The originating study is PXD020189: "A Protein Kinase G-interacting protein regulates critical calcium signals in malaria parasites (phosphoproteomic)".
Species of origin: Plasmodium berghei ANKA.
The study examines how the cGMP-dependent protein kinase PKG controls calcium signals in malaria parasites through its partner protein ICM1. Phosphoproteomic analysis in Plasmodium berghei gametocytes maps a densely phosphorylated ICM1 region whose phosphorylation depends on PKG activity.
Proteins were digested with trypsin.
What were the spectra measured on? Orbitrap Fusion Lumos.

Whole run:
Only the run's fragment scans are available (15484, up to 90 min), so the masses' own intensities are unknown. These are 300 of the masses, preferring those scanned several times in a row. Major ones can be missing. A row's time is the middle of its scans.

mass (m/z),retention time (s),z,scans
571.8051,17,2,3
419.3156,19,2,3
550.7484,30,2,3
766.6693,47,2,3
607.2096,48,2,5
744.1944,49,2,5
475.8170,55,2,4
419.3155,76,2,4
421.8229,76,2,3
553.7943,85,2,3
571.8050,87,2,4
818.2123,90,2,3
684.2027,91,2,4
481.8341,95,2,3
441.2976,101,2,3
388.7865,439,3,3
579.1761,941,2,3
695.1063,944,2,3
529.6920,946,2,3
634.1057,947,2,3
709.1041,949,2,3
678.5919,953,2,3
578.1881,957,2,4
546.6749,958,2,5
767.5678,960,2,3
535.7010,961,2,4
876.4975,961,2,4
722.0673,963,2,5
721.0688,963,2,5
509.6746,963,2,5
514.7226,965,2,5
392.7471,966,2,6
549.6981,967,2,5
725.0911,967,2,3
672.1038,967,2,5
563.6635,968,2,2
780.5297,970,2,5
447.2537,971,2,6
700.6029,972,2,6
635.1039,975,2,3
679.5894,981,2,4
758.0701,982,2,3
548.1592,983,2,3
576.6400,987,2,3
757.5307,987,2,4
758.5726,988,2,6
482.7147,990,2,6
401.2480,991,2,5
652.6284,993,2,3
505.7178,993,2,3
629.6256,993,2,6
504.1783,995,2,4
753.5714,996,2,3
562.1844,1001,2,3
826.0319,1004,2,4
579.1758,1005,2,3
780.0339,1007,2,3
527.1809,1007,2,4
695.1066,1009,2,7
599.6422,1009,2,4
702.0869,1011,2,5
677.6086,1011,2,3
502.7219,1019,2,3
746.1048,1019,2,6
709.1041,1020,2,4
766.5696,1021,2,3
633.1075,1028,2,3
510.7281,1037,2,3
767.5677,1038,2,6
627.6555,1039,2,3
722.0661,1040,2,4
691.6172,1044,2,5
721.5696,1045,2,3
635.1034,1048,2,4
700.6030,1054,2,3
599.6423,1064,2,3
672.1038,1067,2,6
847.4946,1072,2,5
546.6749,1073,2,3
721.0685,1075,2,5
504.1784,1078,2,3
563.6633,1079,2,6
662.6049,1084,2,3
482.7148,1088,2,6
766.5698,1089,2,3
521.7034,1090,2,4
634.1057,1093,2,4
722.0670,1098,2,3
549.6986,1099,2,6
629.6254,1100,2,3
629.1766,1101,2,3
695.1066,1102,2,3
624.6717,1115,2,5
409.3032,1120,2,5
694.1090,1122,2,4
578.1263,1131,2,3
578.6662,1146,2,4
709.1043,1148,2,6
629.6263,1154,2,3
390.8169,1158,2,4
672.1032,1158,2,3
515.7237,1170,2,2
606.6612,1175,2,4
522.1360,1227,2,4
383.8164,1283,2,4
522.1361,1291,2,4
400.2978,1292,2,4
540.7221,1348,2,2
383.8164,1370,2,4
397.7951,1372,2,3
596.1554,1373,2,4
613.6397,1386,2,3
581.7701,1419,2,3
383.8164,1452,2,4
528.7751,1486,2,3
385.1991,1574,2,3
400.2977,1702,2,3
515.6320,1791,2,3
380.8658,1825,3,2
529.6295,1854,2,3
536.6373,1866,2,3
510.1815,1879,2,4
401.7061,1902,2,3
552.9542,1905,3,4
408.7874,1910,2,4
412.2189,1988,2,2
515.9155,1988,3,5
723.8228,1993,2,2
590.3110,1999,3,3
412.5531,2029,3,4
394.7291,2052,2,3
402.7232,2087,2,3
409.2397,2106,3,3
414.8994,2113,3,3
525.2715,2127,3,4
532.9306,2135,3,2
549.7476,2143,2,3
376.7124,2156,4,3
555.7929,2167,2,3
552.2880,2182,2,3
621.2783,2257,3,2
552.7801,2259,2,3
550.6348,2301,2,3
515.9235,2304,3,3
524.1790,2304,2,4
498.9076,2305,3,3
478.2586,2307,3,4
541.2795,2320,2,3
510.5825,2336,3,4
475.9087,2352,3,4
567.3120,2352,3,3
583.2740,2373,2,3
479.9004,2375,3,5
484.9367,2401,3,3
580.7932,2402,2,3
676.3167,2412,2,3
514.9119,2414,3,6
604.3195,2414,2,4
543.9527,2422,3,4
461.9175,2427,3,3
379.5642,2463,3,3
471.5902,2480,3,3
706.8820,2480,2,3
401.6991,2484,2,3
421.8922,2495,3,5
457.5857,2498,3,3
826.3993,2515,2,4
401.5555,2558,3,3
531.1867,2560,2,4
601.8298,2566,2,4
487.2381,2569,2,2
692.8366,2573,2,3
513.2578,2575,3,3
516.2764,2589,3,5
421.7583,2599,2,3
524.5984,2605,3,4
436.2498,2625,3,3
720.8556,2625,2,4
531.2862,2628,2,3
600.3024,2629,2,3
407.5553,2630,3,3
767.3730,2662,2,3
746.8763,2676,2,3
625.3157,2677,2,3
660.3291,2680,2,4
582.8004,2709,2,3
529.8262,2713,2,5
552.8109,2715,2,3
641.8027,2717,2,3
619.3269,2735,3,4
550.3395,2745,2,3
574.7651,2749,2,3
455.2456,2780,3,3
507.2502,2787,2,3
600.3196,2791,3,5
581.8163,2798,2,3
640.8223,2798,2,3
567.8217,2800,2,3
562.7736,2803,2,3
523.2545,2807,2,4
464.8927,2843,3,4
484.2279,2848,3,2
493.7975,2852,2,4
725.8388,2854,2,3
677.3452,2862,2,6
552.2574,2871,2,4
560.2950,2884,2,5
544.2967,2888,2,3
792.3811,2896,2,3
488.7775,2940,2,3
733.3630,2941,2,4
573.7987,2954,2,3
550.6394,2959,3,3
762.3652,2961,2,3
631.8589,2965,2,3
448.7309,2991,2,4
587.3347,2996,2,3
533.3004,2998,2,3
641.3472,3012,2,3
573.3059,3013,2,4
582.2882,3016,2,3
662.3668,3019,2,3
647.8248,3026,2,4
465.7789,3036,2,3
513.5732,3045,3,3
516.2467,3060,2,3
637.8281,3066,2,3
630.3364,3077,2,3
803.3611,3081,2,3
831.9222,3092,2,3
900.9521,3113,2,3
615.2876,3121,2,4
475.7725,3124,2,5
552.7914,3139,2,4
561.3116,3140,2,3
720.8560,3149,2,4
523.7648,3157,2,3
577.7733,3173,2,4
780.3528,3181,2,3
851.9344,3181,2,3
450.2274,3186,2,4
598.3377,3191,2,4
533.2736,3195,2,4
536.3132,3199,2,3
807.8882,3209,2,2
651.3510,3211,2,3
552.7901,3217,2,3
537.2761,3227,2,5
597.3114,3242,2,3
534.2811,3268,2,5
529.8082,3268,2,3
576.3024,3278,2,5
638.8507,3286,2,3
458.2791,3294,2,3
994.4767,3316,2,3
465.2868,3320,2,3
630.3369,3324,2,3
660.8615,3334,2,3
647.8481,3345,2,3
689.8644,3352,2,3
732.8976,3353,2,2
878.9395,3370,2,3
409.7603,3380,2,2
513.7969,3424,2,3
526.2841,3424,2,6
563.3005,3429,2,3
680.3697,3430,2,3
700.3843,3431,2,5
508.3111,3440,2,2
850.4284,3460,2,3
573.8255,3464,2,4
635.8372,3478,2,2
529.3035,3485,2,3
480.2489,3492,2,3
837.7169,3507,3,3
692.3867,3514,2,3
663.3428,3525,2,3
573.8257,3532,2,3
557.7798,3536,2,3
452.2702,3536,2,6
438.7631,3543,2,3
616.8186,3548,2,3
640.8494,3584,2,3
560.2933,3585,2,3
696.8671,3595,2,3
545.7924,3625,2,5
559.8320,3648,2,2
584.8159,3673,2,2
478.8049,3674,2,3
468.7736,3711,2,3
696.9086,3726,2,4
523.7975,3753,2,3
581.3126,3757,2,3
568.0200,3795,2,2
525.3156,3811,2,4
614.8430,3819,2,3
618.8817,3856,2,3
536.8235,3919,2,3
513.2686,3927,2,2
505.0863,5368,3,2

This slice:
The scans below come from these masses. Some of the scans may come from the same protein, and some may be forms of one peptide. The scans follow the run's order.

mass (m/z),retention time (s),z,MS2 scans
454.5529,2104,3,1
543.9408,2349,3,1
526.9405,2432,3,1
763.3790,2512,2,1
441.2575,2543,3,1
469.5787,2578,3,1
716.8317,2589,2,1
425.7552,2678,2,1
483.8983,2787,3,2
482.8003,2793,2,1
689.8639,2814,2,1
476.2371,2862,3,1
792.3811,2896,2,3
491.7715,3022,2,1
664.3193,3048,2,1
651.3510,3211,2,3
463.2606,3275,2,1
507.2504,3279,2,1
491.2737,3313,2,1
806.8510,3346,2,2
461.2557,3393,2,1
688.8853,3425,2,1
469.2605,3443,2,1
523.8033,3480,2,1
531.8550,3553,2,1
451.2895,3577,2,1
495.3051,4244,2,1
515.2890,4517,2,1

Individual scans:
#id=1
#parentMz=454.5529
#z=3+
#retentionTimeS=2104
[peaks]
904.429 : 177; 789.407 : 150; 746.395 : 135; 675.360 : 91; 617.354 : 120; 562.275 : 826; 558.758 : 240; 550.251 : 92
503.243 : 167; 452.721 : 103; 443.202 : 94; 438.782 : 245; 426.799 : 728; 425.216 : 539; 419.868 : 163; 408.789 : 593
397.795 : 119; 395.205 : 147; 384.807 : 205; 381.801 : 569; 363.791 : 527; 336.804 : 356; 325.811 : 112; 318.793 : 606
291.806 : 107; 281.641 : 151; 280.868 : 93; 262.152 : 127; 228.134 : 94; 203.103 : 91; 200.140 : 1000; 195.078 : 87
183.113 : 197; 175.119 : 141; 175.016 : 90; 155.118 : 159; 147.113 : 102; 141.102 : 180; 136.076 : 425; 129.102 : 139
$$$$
Fragment matches: 175.119 (y_1 +R); 262.152 (y_2 +S); 425.216 (y_3 +Y); 562.275 (y_4 +H); 281.641 (y_4²⁺); 675.360 (y_5 +I); 789.407 (y_6 +N); 395.205 (y_6²⁺); 904.429 (y_7 +D); 452.721 (y_7²⁺); 503.243 (y_8²⁺ +T); 228.134 (b_2 +NI); 558.758 (y_9-H2O²⁺); 200.140 (a_2); 136.076 (imm. Y)
Best candidate: NIETDNIHYSR 99%
Source protein: Lysine decarboxylase, putative (PBANKA_1003400, A0A509AMV6)

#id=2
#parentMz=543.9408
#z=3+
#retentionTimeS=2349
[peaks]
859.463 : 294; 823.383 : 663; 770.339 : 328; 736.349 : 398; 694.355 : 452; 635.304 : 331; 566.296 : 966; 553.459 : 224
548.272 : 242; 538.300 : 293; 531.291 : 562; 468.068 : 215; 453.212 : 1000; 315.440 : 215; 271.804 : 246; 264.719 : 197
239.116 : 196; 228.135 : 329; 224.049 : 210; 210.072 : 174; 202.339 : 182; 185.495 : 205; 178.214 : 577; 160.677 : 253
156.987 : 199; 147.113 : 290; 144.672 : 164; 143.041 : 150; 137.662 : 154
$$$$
Fragment matches: 147.113 (y_1 +K); 548.272 (y_5); 635.304 (y_6 +S); 736.349 (y_7 +T); 823.383 (y_8 +S); 239.116 (b_2 +HT); 453.212 (b_4 +DV); 566.296 (b_5 +I); 694.355 (b_6 +Q); 538.300 (a_5)
Best candidate: HTDVIQLSTSSANEK 99%
Source protein: non-specific serine/threonine protein kinase (PBANKA_0203100, A0A509AJF9)

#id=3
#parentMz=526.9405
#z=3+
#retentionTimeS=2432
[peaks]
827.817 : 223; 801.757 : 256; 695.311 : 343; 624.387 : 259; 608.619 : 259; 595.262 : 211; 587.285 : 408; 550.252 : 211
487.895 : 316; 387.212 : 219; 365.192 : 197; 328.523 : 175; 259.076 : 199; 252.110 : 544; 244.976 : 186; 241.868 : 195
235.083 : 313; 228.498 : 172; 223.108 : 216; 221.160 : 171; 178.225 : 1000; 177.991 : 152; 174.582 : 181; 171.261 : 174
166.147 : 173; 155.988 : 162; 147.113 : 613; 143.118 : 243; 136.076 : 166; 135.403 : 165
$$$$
Fragment matches: 147.113 (y_1 +K); 624.387 (y_5); 252.110 (b_2 +NH); 365.192 (b_3 +L); 695.311 (b_6 +TND); 235.083 (b_2-NH3); 595.262 (b_10-NH3²⁺)
Best candidate: NHLTNDM[Oxidation]IHNILK 85%
Source protein: Uncharacterized protein (PBANKA_0505300, A0A509AIN4)

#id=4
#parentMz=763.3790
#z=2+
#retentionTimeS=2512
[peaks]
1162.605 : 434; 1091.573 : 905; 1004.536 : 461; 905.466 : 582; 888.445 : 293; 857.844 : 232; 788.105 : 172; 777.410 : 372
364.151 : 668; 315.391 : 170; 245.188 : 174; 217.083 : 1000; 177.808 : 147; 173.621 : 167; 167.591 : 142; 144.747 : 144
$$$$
Fragment matches: 777.410 (y_7); 905.466 (y_8 +Q); 1004.536 (y_9 +V); 1091.573 (y_10 +S); 1162.605 (y_11 +A); 217.083 (b_2 +SE); 364.151 (b_3 +F); 888.445 (y_8-NH3)
Best candidate: SEFASVQNTSTNIK 90%
Source protein: Lysine decarboxylase, putative (PBANKA_1003400, A0A509AMV6)

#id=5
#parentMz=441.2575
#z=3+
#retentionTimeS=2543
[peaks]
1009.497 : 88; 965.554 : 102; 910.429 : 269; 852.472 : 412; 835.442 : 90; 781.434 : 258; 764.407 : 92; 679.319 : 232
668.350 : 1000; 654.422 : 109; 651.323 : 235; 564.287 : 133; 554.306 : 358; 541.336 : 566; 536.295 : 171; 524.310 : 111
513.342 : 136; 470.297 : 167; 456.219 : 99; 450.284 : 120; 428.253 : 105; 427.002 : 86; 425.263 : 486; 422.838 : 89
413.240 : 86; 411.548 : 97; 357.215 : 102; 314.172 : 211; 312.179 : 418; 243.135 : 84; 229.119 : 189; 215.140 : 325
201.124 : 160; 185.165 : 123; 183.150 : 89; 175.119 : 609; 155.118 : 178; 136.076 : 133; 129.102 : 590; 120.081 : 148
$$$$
Fragment matches: 175.119 (y_1 +R); 312.179 (y_2 +H); 425.263 (y_3 +L); 554.306 (y_4 +E); 668.350 (y_5 +N); 781.434 (y_6 +I); 852.472 (y_7 +A); 965.554 (y_8 +I); 357.215 (b_3 +KVE); 470.297 (b_4 +I); 541.336 (b_5 +A); 654.422 (b_6 +I); 536.295 (y_4-H2O); 651.323 (y_5-NH3); 764.407 (y_6-NH3); 835.442 (y_7-NH3); 524.310 (b_5-NH3); 513.342 (a_5); 201.124 (internal-VE-CO); 215.140 (internal-EI-CO); 229.119 (internal-VE); 243.135 (internal-EI); 314.172 (internal-EIA); 413.240 (internal-VEIA)
Best candidate: KVEIAINELHR 99%
Source protein: Uncharacterized protein (PBANKA_0912600, A0A509APP8)

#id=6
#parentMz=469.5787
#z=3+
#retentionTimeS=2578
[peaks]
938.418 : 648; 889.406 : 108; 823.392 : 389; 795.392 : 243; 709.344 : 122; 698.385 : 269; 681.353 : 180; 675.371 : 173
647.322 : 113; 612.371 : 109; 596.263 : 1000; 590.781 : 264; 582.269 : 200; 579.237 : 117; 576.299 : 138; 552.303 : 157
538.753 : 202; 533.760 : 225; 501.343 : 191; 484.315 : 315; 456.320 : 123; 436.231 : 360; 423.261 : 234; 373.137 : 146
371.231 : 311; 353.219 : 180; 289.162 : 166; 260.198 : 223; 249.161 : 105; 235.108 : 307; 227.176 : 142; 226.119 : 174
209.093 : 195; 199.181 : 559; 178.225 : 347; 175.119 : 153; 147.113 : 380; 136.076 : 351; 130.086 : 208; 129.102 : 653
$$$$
Fragment matches: 175.119 (y_1 +R); 289.162 (y_2 +N); 436.231 (y_3 +F); 596.263 (y_4 +C[Carbamidomethyl]); 709.344 (y_5 +I); 823.392 (y_6 +N); 938.418 (y_7 +D); 533.760 (y_8²⁺ +K); 590.781 (y_9²⁺ +N); 647.322 (y_10²⁺ +L); 227.176 (b_2 +LL); 698.385 (b_6); 579.237 (y_4-NH3); 582.269 (y_9-NH3²⁺); 681.353 (b_6-NH3); 199.181 (a_2)
Best candidate: LLNKDNIC[Carbamidomethyl]FNR 99%
Source protein: Lysine decarboxylase, putative (PBANKA_1003400, A0A509AMV6)
Looks chimeric with: KLEIQNEEYIK (3+), giving 147.113 (y_1); 260.198 (y_2); 371.231 (b_3); 423.261 (y_3); 484.315 (b_4); 552.303 (y_4); 612.371 (b_5); 795.392 (y_6)

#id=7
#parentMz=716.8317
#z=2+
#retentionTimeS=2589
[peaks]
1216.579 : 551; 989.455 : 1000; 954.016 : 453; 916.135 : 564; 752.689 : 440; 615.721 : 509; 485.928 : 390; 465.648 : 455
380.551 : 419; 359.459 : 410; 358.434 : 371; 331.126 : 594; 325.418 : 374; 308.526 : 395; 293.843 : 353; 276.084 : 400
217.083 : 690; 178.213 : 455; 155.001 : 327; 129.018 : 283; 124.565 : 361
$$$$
Fragment matches: 989.455 (y_8); 1216.579 (y_10 +NI); 217.083 (b_2 +SE); 331.126 (b_3 +N)
Best candidate: SENIDEVNDEIR 70%
Source protein: Lysine decarboxylase, putative (PBANKA_1003400, A0A509AMV6), if the peptide is right

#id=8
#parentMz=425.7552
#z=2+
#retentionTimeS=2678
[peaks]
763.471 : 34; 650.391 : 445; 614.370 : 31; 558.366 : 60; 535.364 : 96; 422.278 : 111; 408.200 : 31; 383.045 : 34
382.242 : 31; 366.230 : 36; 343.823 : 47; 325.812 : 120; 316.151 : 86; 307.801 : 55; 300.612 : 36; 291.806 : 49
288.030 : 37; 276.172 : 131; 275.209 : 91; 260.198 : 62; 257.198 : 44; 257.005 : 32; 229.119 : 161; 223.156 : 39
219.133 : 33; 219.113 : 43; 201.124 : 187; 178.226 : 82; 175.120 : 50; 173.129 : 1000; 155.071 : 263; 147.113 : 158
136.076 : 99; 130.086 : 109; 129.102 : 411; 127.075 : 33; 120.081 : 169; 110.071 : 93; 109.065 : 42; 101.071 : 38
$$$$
Fragment matches: 147.113 (y_1 +K); 275.209 (y_2 +K); 422.278 (y_3 +F); 535.364 (y_4 +L); 650.391 (y_5 +D); 763.471 (y_6 +L); 382.242 (y_6²⁺); 201.124 (b_2 +SL); 316.151 (b_3 +D); 129.102 (y_1-H2O); 130.086 (y_1-NH3); 257.198 (y_2-H2O); 173.129 (a_2); 229.119 (internal-LD); 276.172 (internal-FK); 120.081 (imm. F)
Best candidate: SLDLFKK 99%
Source protein: Uncharacterized protein (PBANKA_0505300, A0A509AIN4)

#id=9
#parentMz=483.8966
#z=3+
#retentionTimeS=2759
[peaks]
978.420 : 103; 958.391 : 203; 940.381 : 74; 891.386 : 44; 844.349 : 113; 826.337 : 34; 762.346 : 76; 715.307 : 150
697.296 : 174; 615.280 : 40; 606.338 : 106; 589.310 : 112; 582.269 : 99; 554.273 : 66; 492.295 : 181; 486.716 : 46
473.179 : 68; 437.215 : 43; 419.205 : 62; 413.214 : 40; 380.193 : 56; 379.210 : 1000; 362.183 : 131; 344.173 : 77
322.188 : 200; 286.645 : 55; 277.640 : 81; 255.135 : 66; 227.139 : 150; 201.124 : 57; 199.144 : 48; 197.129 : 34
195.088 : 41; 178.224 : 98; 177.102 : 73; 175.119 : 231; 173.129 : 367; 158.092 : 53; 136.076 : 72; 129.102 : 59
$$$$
Fragment matches: 175.119 (y_1 +R); 322.188 (y_2 +F); 379.210 (y_3 +G); 492.295 (y_4 +I); 606.338 (y_5 +N); 380.193 (b_3 +EIH); 437.215 (b_4 +G); 715.307 (b_6 +YD); 844.349 (b_7 +E); 958.391 (b_8 +N); 158.092 (y_1-NH3); 589.310 (y_5-NH3); 362.183 (b_3-H2O); 419.205 (b_4-H2O); 582.269 (b_5-H2O); 697.296 (b_6-H2O); 826.337 (b_7-H2O); 940.381 (b_8-H2O); 195.088 (internal-HG); 473.179 (internal-HGYD); 136.076 (imm. Y)
Best candidate: EIHGYDENIGFR 99%
Source protein: Lysine decarboxylase, putative (PBANKA_1003400, A0A509AMV6)

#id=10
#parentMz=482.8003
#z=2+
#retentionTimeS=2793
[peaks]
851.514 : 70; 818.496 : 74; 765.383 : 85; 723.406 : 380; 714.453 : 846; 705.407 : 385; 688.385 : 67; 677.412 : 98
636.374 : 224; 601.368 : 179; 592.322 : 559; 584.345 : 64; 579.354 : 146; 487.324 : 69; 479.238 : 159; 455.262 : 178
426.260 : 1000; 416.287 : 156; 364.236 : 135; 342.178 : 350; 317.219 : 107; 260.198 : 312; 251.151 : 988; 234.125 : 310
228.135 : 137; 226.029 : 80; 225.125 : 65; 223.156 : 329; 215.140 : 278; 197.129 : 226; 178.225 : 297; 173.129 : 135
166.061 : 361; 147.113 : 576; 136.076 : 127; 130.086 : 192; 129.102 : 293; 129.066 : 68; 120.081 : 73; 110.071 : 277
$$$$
Fragment matches: 147.113 (y_1 +K); 260.198 (y_2 +L); 487.324 (y_4 +NI); 601.368 (y_5 +N); 714.453 (y_6 +L); 851.514 (y_7 +H); 426.260 (y_7²⁺); 251.151 (b_2 +LH); 364.236 (b_3 +L); 592.322 (b_5 +NN); 705.407 (b_6 +I); 818.496 (b_7 +L); 129.102 (y_1-H2O); 130.086 (y_1-NH3); 584.345 (y_5-NH3); 688.385 (b_6-NH3); 223.156 (a_2); 677.412 (a_6); 228.135 (internal-LN); 342.178 (internal-LNN); 455.262 (internal-LNNI); 479.238 (internal-HLNN); 110.071 (imm. H)
Best candidate: LHLNNILK 50% or LHINNLIK 50%
Source protein: Uncharacterized protein (PBANKA_0831500, A0A509AJ36)

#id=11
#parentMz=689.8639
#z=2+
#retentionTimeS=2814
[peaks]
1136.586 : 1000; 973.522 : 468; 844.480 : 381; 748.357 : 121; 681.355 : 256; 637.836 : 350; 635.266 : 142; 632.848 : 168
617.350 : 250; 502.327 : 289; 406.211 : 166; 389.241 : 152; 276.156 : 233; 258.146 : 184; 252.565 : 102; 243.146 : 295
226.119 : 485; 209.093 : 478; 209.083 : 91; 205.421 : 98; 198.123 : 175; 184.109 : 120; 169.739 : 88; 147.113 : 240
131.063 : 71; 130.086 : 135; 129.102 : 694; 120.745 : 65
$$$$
Fragment matches: 147.113 (y_1 +K); 276.156 (y_2 +E); 389.241 (y_3 +L); 502.327 (y_4 +L); 617.350 (y_5 +D); 844.480 (y_7 +NI); 973.522 (y_8 +E); 1136.586 (y_9 +Y); 632.848 (y_10²⁺ +K); 243.146 (b_2 +NK); 406.211 (b_3 +Y); 129.102 (y_1-H2O); 130.086 (y_1-NH3); 258.146 (y_2-H2O); 226.119 (b_2-NH3); 681.355 (precursor-NH3²⁺)
Best candidate: NKYENIDLLEK 99%
Source protein: Lysine decarboxylase, putative (PBANKA_1003400, A0A509AMV6)

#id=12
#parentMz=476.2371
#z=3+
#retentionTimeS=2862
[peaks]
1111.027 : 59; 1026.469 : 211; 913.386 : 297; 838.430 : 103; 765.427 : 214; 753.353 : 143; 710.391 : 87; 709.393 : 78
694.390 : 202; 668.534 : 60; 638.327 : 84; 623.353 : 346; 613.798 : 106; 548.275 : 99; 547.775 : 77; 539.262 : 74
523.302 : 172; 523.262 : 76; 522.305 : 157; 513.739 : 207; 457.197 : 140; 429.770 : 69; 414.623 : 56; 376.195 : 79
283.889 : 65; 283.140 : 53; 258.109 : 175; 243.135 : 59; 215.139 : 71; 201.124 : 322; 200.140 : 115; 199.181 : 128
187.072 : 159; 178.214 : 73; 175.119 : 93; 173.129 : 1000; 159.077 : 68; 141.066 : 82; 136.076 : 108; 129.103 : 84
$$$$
Fragment matches: 175.119 (y_1 +R); 523.302 (y_4 +GKY); 638.327 (y_5 +D); 753.353 (y_6 +D); 913.386 (y_7 +C[Carbamidomethyl]); 457.197 (y_7²⁺); 1026.469 (y_8 +L); 513.739 (y_8²⁺); 613.798 (y_10²⁺ +SI); 201.124 (b_2 +SL); 173.129 (a_2); 136.076 (imm. Y)
Best candidate: SLSILC[Carbamidomethyl]DDGKYR 99%
Source protein: non-specific serine/threonine protein kinase (PBANKA_0203100, A0A509AJF9)
Looks chimeric with: ADAATSFLR (2+), giving 187.072 (b_2); 258.109 (b_3); 522.305 (y_4); 623.353 (y_5); 694.390 (y_6); 765.427 (y_7)

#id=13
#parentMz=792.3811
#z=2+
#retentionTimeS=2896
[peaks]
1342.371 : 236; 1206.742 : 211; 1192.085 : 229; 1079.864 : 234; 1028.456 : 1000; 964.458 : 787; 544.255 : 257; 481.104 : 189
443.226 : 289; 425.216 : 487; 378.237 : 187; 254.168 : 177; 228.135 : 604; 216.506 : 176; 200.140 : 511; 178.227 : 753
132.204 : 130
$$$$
Fragment matches: 1028.456 (y_8); 228.135 (b_2 +NL); 443.226 (b_4 +NT); 964.458 (y_8-CH4SO); 425.216 (b_4-H2O); 200.140 (a_2)
Best candidate: NLNTIPSNC[Carbamidomethyl]IYM[Oxidation]K 90%
Source protein: Lysine decarboxylase, putative (PBANKA_1003400, A0A509AMV6)

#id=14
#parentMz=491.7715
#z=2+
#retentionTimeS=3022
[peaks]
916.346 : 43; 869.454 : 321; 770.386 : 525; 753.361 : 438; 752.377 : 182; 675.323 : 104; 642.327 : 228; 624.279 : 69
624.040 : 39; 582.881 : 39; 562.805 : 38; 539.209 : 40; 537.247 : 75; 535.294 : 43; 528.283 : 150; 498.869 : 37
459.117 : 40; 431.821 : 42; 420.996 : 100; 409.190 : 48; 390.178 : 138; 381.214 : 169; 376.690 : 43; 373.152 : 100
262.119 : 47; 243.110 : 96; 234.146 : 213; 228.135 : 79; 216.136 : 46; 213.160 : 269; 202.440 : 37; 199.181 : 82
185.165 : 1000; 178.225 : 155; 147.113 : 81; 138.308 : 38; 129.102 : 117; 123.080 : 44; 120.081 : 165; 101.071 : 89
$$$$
Fragment matches: 147.113 (y_1 +K); 234.146 (y_2 +S); 381.214 (y_3 +F); 528.283 (y_4 +F); 642.327 (y_5 +N); 770.386 (y_6 +Q); 869.454 (y_7 +V); 213.160 (b_2 +IV); 129.102 (y_1-H2O); 216.136 (y_2-H2O); 752.377 (y_6-H2O); 753.361 (y_6-NH3); 376.690 (y_6-H2O²⁺); 185.165 (a_2); 228.135 (internal-VQ); 243.110 (internal-QN); 262.119 (internal-NF); 390.178 (internal-QNF); 409.190 (internal-NFF); 537.247 (internal-QNFF); 101.071 (imm. Q); 120.081 (imm. F)
Best candidate: IVQNFFSK 99%
Source protein: Uncharacterized protein (PBANKA_0505300, A0A509AIN4)

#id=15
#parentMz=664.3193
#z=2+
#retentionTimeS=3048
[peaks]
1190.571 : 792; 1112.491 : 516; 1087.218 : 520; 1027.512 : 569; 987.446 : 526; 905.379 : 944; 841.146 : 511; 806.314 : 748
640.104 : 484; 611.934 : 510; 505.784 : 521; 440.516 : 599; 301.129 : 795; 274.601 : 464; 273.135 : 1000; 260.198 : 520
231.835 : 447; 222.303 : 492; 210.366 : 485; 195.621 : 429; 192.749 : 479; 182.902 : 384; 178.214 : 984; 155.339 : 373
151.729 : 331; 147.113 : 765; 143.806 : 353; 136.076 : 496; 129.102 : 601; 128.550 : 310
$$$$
Fragment matches: 147.113 (y_1 +K); 260.198 (y_2 +I); 1027.512 (y_8); 1190.571 (y_9 +Y); 301.129 (b_2 +HY); 806.314 (b_6); 905.379 (b_7 +V); 129.102 (y_1-H2O); 273.135 (a_2); 136.076 (imm. Y)
Best candidate: HYDFENVYIK 99%
Source protein: Uncharacterized protein (PBANKA_0505300, A0A509AIN4)

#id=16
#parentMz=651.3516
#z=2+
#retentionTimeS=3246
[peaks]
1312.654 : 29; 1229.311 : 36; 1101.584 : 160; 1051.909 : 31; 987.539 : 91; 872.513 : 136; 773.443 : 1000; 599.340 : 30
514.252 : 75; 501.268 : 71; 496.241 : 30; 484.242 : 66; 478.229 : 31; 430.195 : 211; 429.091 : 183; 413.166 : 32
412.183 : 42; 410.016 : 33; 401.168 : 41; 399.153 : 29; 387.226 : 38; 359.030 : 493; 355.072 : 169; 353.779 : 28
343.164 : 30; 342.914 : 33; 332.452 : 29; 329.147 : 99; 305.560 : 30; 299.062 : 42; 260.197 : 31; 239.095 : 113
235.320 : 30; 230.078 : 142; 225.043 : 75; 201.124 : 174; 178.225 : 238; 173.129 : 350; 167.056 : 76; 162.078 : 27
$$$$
Fragment matches: 260.197 (y_2 +LK); 773.443 (y_7); 387.226 (y_7²⁺); 872.513 (y_8 +V); 987.539 (y_9 +D); 1101.584 (y_10 +N); 201.124 (b_2 +SL); 430.195 (b_4 +ND); 412.183 (b_4-H2O); 413.166 (b_4-NH3); 173.129 (a_2); 230.078 (internal-ND); 329.147 (internal-NDV); 343.164 (internal-LND); 401.168 (internal-PSDT); 514.252 (internal-PSDTL)
Best candidate: SLNDVPSDTLLK 90%
Source protein: Lysine decarboxylase, putative (PBANKA_1003400, A0A509AMV6)

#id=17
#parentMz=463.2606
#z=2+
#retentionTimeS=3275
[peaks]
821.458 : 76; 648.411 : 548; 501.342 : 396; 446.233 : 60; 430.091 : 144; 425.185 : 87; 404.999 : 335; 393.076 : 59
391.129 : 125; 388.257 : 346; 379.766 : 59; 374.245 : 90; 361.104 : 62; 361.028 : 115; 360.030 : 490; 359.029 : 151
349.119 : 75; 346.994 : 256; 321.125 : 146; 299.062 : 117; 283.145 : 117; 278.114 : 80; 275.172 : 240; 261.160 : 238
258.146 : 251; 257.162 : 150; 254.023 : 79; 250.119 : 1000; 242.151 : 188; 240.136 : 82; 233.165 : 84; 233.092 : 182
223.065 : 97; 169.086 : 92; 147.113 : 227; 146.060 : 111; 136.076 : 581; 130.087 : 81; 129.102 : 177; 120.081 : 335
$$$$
Fragment matches: 147.113 (y_1 +K); 275.172 (y_2 +Q); 388.257 (y_3 +L); 501.342 (y_4 +L); 648.411 (y_5 +F); 278.114 (b_2 +NY); 425.185 (b_3 +F); 129.102 (y_1-H2O); 130.087 (y_1-NH3); 257.162 (y_2-H2O); 258.146 (y_2-NH3); 250.119 (a_2); 233.165 (internal-FL-CO); 242.151 (internal-LQ); 261.160 (internal-FL); 374.245 (internal-FLL); 120.081 (imm. F); 136.076 (imm. Y)
Best candidate: NYFLLQK 99%
Source protein: Uncharacterized protein (PBANKA_0505300, A0A509AIN4)

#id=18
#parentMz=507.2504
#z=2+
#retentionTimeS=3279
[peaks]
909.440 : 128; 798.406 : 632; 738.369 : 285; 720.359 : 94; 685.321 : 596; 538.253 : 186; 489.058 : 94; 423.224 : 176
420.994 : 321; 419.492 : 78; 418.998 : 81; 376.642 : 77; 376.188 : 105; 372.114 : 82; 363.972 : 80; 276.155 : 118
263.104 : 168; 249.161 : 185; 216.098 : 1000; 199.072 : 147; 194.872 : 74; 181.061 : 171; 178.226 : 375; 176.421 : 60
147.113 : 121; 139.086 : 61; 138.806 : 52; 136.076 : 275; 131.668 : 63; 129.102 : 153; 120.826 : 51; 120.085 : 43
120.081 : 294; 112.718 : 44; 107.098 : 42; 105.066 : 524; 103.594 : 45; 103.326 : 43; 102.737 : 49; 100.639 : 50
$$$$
Fragment matches: 147.113 (y_1 +K); 276.155 (y_2 +E); 423.224 (y_3 +F); 538.253 (y_4 +D); 685.321 (y_5 +F); 798.406 (y_6 +I); 216.098 (b_2 +SQ); 129.102 (y_1-H2O); 909.440 (y_7-NH3); 199.072 (b_2-NH3); 263.104 (internal-FD); 376.188 (internal-IFD); 120.081 (imm. F)
Best candidate: SQIFDFEK 99%
Source protein: non-specific serine/threonine protein kinase (PBANKA_0203100, A0A509AJF9)

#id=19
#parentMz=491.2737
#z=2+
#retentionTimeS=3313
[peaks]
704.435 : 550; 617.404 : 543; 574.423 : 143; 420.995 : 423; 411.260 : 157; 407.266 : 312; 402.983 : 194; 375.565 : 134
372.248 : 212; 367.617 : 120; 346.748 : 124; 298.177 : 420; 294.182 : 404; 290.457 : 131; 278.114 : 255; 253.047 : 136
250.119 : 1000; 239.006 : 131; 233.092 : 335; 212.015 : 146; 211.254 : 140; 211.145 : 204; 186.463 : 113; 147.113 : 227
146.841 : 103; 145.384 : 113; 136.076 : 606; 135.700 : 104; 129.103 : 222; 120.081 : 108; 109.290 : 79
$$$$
Fragment matches: 147.113 (y_1 +K); 294.182 (y_2 +F); 407.266 (y_3 +I); 617.404 (y_5 +PI); 704.435 (y_6 +S); 278.114 (b_2 +NY); 129.103 (y_1-H2O); 250.119 (a_2); 211.145 (internal-PI); 298.177 (internal-SPI); 411.260 (internal-SPII); 120.081 (imm. F); 136.076 (imm. Y)
Best candidate: NYSPIIFK 99%
Source protein: non-specific serine/threonine protein kinase (PBANKA_0203100, A0A509AJF9)

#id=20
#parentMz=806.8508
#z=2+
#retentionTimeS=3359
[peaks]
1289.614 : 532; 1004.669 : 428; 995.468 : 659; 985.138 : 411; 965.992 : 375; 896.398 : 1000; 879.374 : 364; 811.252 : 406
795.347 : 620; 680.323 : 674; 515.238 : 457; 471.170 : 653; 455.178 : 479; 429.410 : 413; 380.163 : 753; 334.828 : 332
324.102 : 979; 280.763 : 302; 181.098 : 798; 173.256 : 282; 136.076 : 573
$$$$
Fragment matches: 680.323 (y_7); 795.347 (y_8 +N[Deamidated]); 896.398 (y_9 +T); 995.468 (y_10 +V); 1289.614 (y_12 +FF); 324.102 (b_2 +YC[Carbamidomethyl]); 471.170 (b_3 +F); 879.374 (y_9-NH3); 455.178 (internal-C[Carbamidomethyl]FF); 136.076 (imm. Y)
Best candidate: YC[Carbamidomethyl]FFVTN[Deamidated]GTSSSNK 90%
Source protein: Lysine decarboxylase, putative (PBANKA_1003400, A0A509AMV6)

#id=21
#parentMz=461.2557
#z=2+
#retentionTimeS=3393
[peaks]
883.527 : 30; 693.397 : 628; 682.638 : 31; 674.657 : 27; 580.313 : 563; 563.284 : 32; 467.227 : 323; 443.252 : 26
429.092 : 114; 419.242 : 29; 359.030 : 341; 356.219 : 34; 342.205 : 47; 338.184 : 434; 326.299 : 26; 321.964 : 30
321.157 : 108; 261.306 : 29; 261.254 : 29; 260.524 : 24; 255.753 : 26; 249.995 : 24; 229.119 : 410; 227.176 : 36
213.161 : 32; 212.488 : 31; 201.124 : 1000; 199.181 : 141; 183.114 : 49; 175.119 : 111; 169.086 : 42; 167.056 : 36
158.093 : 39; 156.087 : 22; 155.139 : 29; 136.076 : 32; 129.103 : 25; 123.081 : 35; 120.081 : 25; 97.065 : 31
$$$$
Fragment matches: 175.119 (y_1 +R); 338.184 (y_2 +Y); 467.227 (y_3 +E); 580.313 (y_4 +I); 693.397 (y_5 +L); 229.119 (b_2 +DL); 342.205 (b_3 +L); 158.093 (y_1-NH3); 321.157 (y_2-NH3); 563.284 (y_4-NH3); 201.124 (a_2); 199.181 (internal-LL-CO); 227.176 (internal-LL); 356.219 (internal-LIE); 136.076 (imm. Y)
Best candidate: DLLIEYR 99%
Source protein: Lysine decarboxylase, putative (PBANKA_1003400, A0A509AMV6)

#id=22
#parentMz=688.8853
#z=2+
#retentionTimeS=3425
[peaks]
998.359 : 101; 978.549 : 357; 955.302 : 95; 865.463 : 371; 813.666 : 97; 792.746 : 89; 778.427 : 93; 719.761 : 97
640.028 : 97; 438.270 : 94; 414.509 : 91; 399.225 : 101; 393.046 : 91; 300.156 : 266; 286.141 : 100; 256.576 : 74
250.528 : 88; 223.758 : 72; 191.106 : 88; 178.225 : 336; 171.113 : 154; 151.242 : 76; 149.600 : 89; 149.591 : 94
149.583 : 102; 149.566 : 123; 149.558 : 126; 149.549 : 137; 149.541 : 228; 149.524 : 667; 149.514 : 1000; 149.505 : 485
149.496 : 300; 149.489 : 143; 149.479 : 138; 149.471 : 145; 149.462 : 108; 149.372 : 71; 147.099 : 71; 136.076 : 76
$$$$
Fragment matches: 778.427 (y_8); 865.463 (y_9 +S); 978.549 (y_10 +L); 171.113 (b_2 +IG); 300.156 (b_3 +E); 399.225 (b_4 +V)
Best candidate: IGEVLSSLSVTSGK 90%
Source protein: Lysine decarboxylase, putative (PBANKA_1003400, A0A509AMV6)

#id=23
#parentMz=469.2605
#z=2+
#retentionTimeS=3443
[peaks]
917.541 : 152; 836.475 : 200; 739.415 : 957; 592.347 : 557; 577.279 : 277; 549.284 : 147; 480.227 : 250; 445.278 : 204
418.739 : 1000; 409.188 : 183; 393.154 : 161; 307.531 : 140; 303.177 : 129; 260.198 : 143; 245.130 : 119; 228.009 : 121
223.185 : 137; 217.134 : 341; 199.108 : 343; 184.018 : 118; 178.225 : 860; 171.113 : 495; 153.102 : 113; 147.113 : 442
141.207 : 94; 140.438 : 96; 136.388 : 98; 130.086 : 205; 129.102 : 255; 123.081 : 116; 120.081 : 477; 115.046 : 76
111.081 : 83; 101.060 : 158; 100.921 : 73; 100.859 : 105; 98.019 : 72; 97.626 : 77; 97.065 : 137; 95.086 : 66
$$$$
Fragment matches: 147.113 (y_1 +K); 260.198 (y_2 +L); 445.278 (y_4 +NA); 592.347 (y_5 +F); 739.415 (y_6 +F); 836.475 (y_7 +P); 418.739 (y_7²⁺); 199.108 (b_2 +TP); 129.102 (y_1-H2O); 130.086 (y_1-NH3); 171.113 (a_2); 217.134 (internal-PF-CO); 245.130 (internal-PF); 409.188 (internal-FFN); 480.227 (internal-FFNA); 577.279 (internal-PFFNA); 120.081 (imm. F)
Best candidate: TPFFNALK 99%
Source protein: Lysine decarboxylase, putative (PBANKA_1003400, A0A509AMV6)

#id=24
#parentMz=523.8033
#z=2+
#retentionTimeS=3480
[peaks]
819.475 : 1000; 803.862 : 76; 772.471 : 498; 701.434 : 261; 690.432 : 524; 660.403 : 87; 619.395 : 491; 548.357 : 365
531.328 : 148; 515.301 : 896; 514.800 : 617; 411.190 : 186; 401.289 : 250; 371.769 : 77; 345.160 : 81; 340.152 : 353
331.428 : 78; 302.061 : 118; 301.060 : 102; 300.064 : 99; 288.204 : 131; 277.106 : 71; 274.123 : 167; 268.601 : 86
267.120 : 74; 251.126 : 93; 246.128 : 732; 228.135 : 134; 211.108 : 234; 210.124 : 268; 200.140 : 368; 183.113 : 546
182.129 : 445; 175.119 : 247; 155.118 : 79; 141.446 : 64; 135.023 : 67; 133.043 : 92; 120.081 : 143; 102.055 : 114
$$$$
Fragment matches: 175.119 (y_1 +R); 288.204 (y_2 +I); 401.289 (y_3 +L); 548.357 (y_4 +F); 619.395 (y_5 +A); 690.432 (y_6 +A); 819.475 (y_7 +E); 228.135 (b_2 +QV); 531.328 (y_4-NH3); 210.124 (b_2-H2O); 211.108 (b_2-NH3); 340.152 (b_3-NH3); 411.190 (b_4-NH3); 200.140 (a_2); 514.800 (precursor-H2O²⁺); 102.055 (imm. E); 120.081 (imm. F)
Best candidate: QVEAAFLIR 99%
Source protein: Lysine decarboxylase, putative (PBANKA_1003400, A0A509AMV6)

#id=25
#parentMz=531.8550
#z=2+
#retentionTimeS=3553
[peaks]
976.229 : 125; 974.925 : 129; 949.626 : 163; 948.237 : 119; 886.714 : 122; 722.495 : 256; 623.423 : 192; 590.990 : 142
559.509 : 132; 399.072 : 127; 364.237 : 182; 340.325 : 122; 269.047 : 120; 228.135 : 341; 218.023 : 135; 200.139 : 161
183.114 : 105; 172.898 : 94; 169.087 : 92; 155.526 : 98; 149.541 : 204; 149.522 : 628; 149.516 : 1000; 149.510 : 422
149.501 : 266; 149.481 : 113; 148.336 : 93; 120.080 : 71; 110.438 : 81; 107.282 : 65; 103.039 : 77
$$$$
Fragment matches: 623.423 (y_5); 722.495 (y_6 +V); 949.626 (y_8 +NL); 228.135 (b_2 +IN); 200.139 (a_2)
Best candidate: INLVLHIIK 75%
Source protein: Uncharacterized protein (PBANKA_0505300, A0A509AIN4), if the peptide is right

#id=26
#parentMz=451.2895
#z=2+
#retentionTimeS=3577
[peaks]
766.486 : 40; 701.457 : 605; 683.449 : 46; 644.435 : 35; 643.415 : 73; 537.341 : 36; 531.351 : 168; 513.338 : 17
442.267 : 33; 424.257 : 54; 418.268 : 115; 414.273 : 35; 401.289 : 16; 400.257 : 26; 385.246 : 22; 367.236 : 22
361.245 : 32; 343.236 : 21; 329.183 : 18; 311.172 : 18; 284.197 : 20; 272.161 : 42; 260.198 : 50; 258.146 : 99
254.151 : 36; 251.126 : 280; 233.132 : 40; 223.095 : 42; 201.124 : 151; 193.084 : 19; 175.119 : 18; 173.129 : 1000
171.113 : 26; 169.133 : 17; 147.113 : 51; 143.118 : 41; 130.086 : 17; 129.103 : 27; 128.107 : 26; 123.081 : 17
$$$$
Fragment matches: 147.113 (y_1 +K); 260.198 (y_2 +I); 361.245 (y_3 +T); 418.268 (y_4 +G); 531.351 (y_5 +L); 644.435 (y_6 +I); 701.457 (y_7 +G); 201.124 (b_2 +SL); 258.146 (b_3 +G); 129.103 (y_1-H2O); 130.086 (y_1-NH3); 343.236 (y_3-H2O); 400.257 (y_4-H2O); 513.338 (y_5-H2O); 683.449 (y_7-H2O); 173.129 (a_2); 143.118 (internal-LG-CO); 171.113 (internal-LG); 254.151 (internal-LGT-H2O); 272.161 (internal-LGT); 284.197 (internal-LGI); 385.246 (internal-ILGT)
Best candidate: SLGILGTIK 99%
Source protein: non-specific serine/threonine protein kinase (PBANKA_0203100, A0A509AJF9)

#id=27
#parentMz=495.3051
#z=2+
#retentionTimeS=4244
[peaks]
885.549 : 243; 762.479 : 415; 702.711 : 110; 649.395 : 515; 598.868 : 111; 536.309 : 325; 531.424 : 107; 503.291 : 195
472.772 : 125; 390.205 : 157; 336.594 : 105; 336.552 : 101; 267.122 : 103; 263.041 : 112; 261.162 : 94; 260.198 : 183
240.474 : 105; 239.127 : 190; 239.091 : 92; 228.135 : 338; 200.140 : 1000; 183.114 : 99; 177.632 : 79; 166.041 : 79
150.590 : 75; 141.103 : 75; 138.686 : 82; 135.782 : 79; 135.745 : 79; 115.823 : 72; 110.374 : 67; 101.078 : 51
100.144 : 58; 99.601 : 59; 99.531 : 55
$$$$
Fragment matches: 260.198 (y_2 +IK); 536.309 (y_4 +FE); 649.395 (y_5 +L); 762.479 (y_6 +I); 228.135 (b_2 +NL); 200.140 (a_2); 261.162 (internal-LF); 390.205 (internal-LFE); 503.291 (internal-ILFE)
Best candidate: NLILFEIK 75%
Source protein: Uncharacterized protein (PBANKA_0505300, A0A509AIN4), if the peptide is right

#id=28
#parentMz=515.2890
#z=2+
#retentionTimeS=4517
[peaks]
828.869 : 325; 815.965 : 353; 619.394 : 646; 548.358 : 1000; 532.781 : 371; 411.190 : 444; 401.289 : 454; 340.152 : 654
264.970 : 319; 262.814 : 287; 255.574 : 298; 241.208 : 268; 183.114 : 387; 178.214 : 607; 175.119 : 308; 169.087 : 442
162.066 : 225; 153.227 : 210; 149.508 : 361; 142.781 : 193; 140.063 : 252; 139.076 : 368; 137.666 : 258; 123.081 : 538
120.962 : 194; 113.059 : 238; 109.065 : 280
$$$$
Against scan 24, this peptide measures about 17.03 Da lighter. Shared peaks include scan 24's y_1, y_3, y_4 and y_5.
Fragment matches: 175.119 (y_1 +R); 401.289 (y_3 +LI); 548.358 (y_4 +F); 619.394 (y_5 +A); 340.152 (b_3 +[Gln->pyro-Glu]-QVE); 411.190 (b_4 +A); 183.114 (a_2)
Best candidate: [Gln->pyro-Glu]-QVEAAFLIR 99%
Source protein: Lysine decarboxylase, putative (PBANKA_1003400, A0A509AMV6)

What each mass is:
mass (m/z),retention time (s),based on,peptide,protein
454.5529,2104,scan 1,NIETDNIHYSR,"Lysine decarboxylase, putative (A0A509AMV6)"
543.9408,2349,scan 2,HTDVIQLSTSSANEK,non-specific serine/threonine protein kinase (A0A509AJF9)
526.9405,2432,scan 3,NHLTNDM[Oxidation]IHNILK,Uncharacterized protein (A0A509AIN4)
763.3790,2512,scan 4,SEFASVQNTSTNIK,"Lysine decarboxylase, putative (A0A509AMV6)"
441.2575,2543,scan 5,KVEIAINELHR,Uncharacterized protein (A0A509APP8)
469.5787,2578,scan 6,LLNKDNIC[Carbamidomethyl]FNR,"Lysine decarboxylase, putative (A0A509AMV6)"
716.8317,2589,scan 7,SENIDEVNDEIR (uncertain),"Lysine decarboxylase, putative (A0A509AMV6), if the peptide is right"
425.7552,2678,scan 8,SLDLFKK,Uncharacterized protein (A0A509AIN4)
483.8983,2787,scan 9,EIHGYDENIGFR,"Lysine decarboxylase, putative (A0A509AMV6)"
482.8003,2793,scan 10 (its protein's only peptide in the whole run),LHLNNILK (I or L uncertain),Uncharacterized protein (A0A509AJ36) (rests on one peptide)
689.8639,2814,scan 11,NKYENIDLLEK,"Lysine decarboxylase, putative (A0A509AMV6)"
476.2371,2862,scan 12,SLSILC[Carbamidomethyl]DDGKYR,non-specific serine/threonine protein kinase (A0A509AJF9)
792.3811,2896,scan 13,NLNTIPSNC[Carbamidomethyl]IYM[Oxidation]K,"Lysine decarboxylase, putative (A0A509AMV6)"
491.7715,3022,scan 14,IVQNFFSK,Uncharacterized protein (A0A509AIN4)
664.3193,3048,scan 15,HYDFENVYIK,Uncharacterized protein (A0A509AIN4)
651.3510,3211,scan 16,SLNDVPSDTLLK,"Lysine decarboxylase, putative (A0A509AMV6)"
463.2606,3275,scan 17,NYFLLQK,Uncharacterized protein (A0A509AIN4)
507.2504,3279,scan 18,SQIFDFEK,non-specific serine/threonine protein kinase (A0A509AJF9)
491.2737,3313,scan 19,NYSPIIFK,non-specific serine/threonine protein kinase (A0A509AJF9)
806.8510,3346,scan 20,YC[Carbamidomethyl]FFVTN[Deamidated]GTSSSNK,"Lysine decarboxylase, putative (A0A509AMV6)"
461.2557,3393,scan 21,DLLIEYR,"Lysine decarboxylase, putative (A0A509AMV6)"
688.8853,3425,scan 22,IGEVLSSLSVTSGK,"Lysine decarboxylase, putative (A0A509AMV6)"
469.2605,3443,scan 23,TPFFNALK,"Lysine decarboxylase, putative (A0A509AMV6)"
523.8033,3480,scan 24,QVEAAFLIR,"Lysine decarboxylase, putative (A0A509AMV6)"
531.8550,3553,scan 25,INLVLHIIK (uncertain),"Uncharacterized protein (A0A509AIN4), if the peptide is right"
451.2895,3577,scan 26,SLGILGTIK,non-specific serine/threonine protein kinase (A0A509AJF9)
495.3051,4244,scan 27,NLILFEIK (uncertain),"Uncharacterized protein (A0A509AIN4), if the peptide is right"
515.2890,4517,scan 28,[Gln->pyro-Glu]-QVEAAFLIR,"Lysine decarboxylase, putative (A0A509AMV6)"

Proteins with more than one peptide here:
- Scans 1, 4, 6, 9, 11, 13, 16, 20, 21, 22, 23, 24 and 28: 12 peptides of Lysine decarboxylase, putative (PBANKA_1003400, A0A509AMV6). These scans cover residues 79-89, 163-176, 514-521, 596-609, 767-778, 864-872, 1399-1410, 1564-1576, 1770-1780, 1801-1814, 1900-1906 and 1978-1988 of its 2262 residues. Scan 7 may belong here too.
- Scans 2, 12, 18, 19 and 26: 5 peptides of non-specific serine/threonine protein kinase (PBANKA_0203100, A0A509AJF9). These scans cover residues 55-63, 177-188, 491-498, 911-925 and 930-937 of its 1241 residues.
- Scans 3, 8, 14, 15 and 17: 5 peptides of Uncharacterized protein (PBANKA_0505300, A0A509AIN4). These scans cover residues 130-136, 476-485, 961-973, 1073-1080 and 1542-1548 of its 1618 residues. Scans 25 and 27 may belong here too.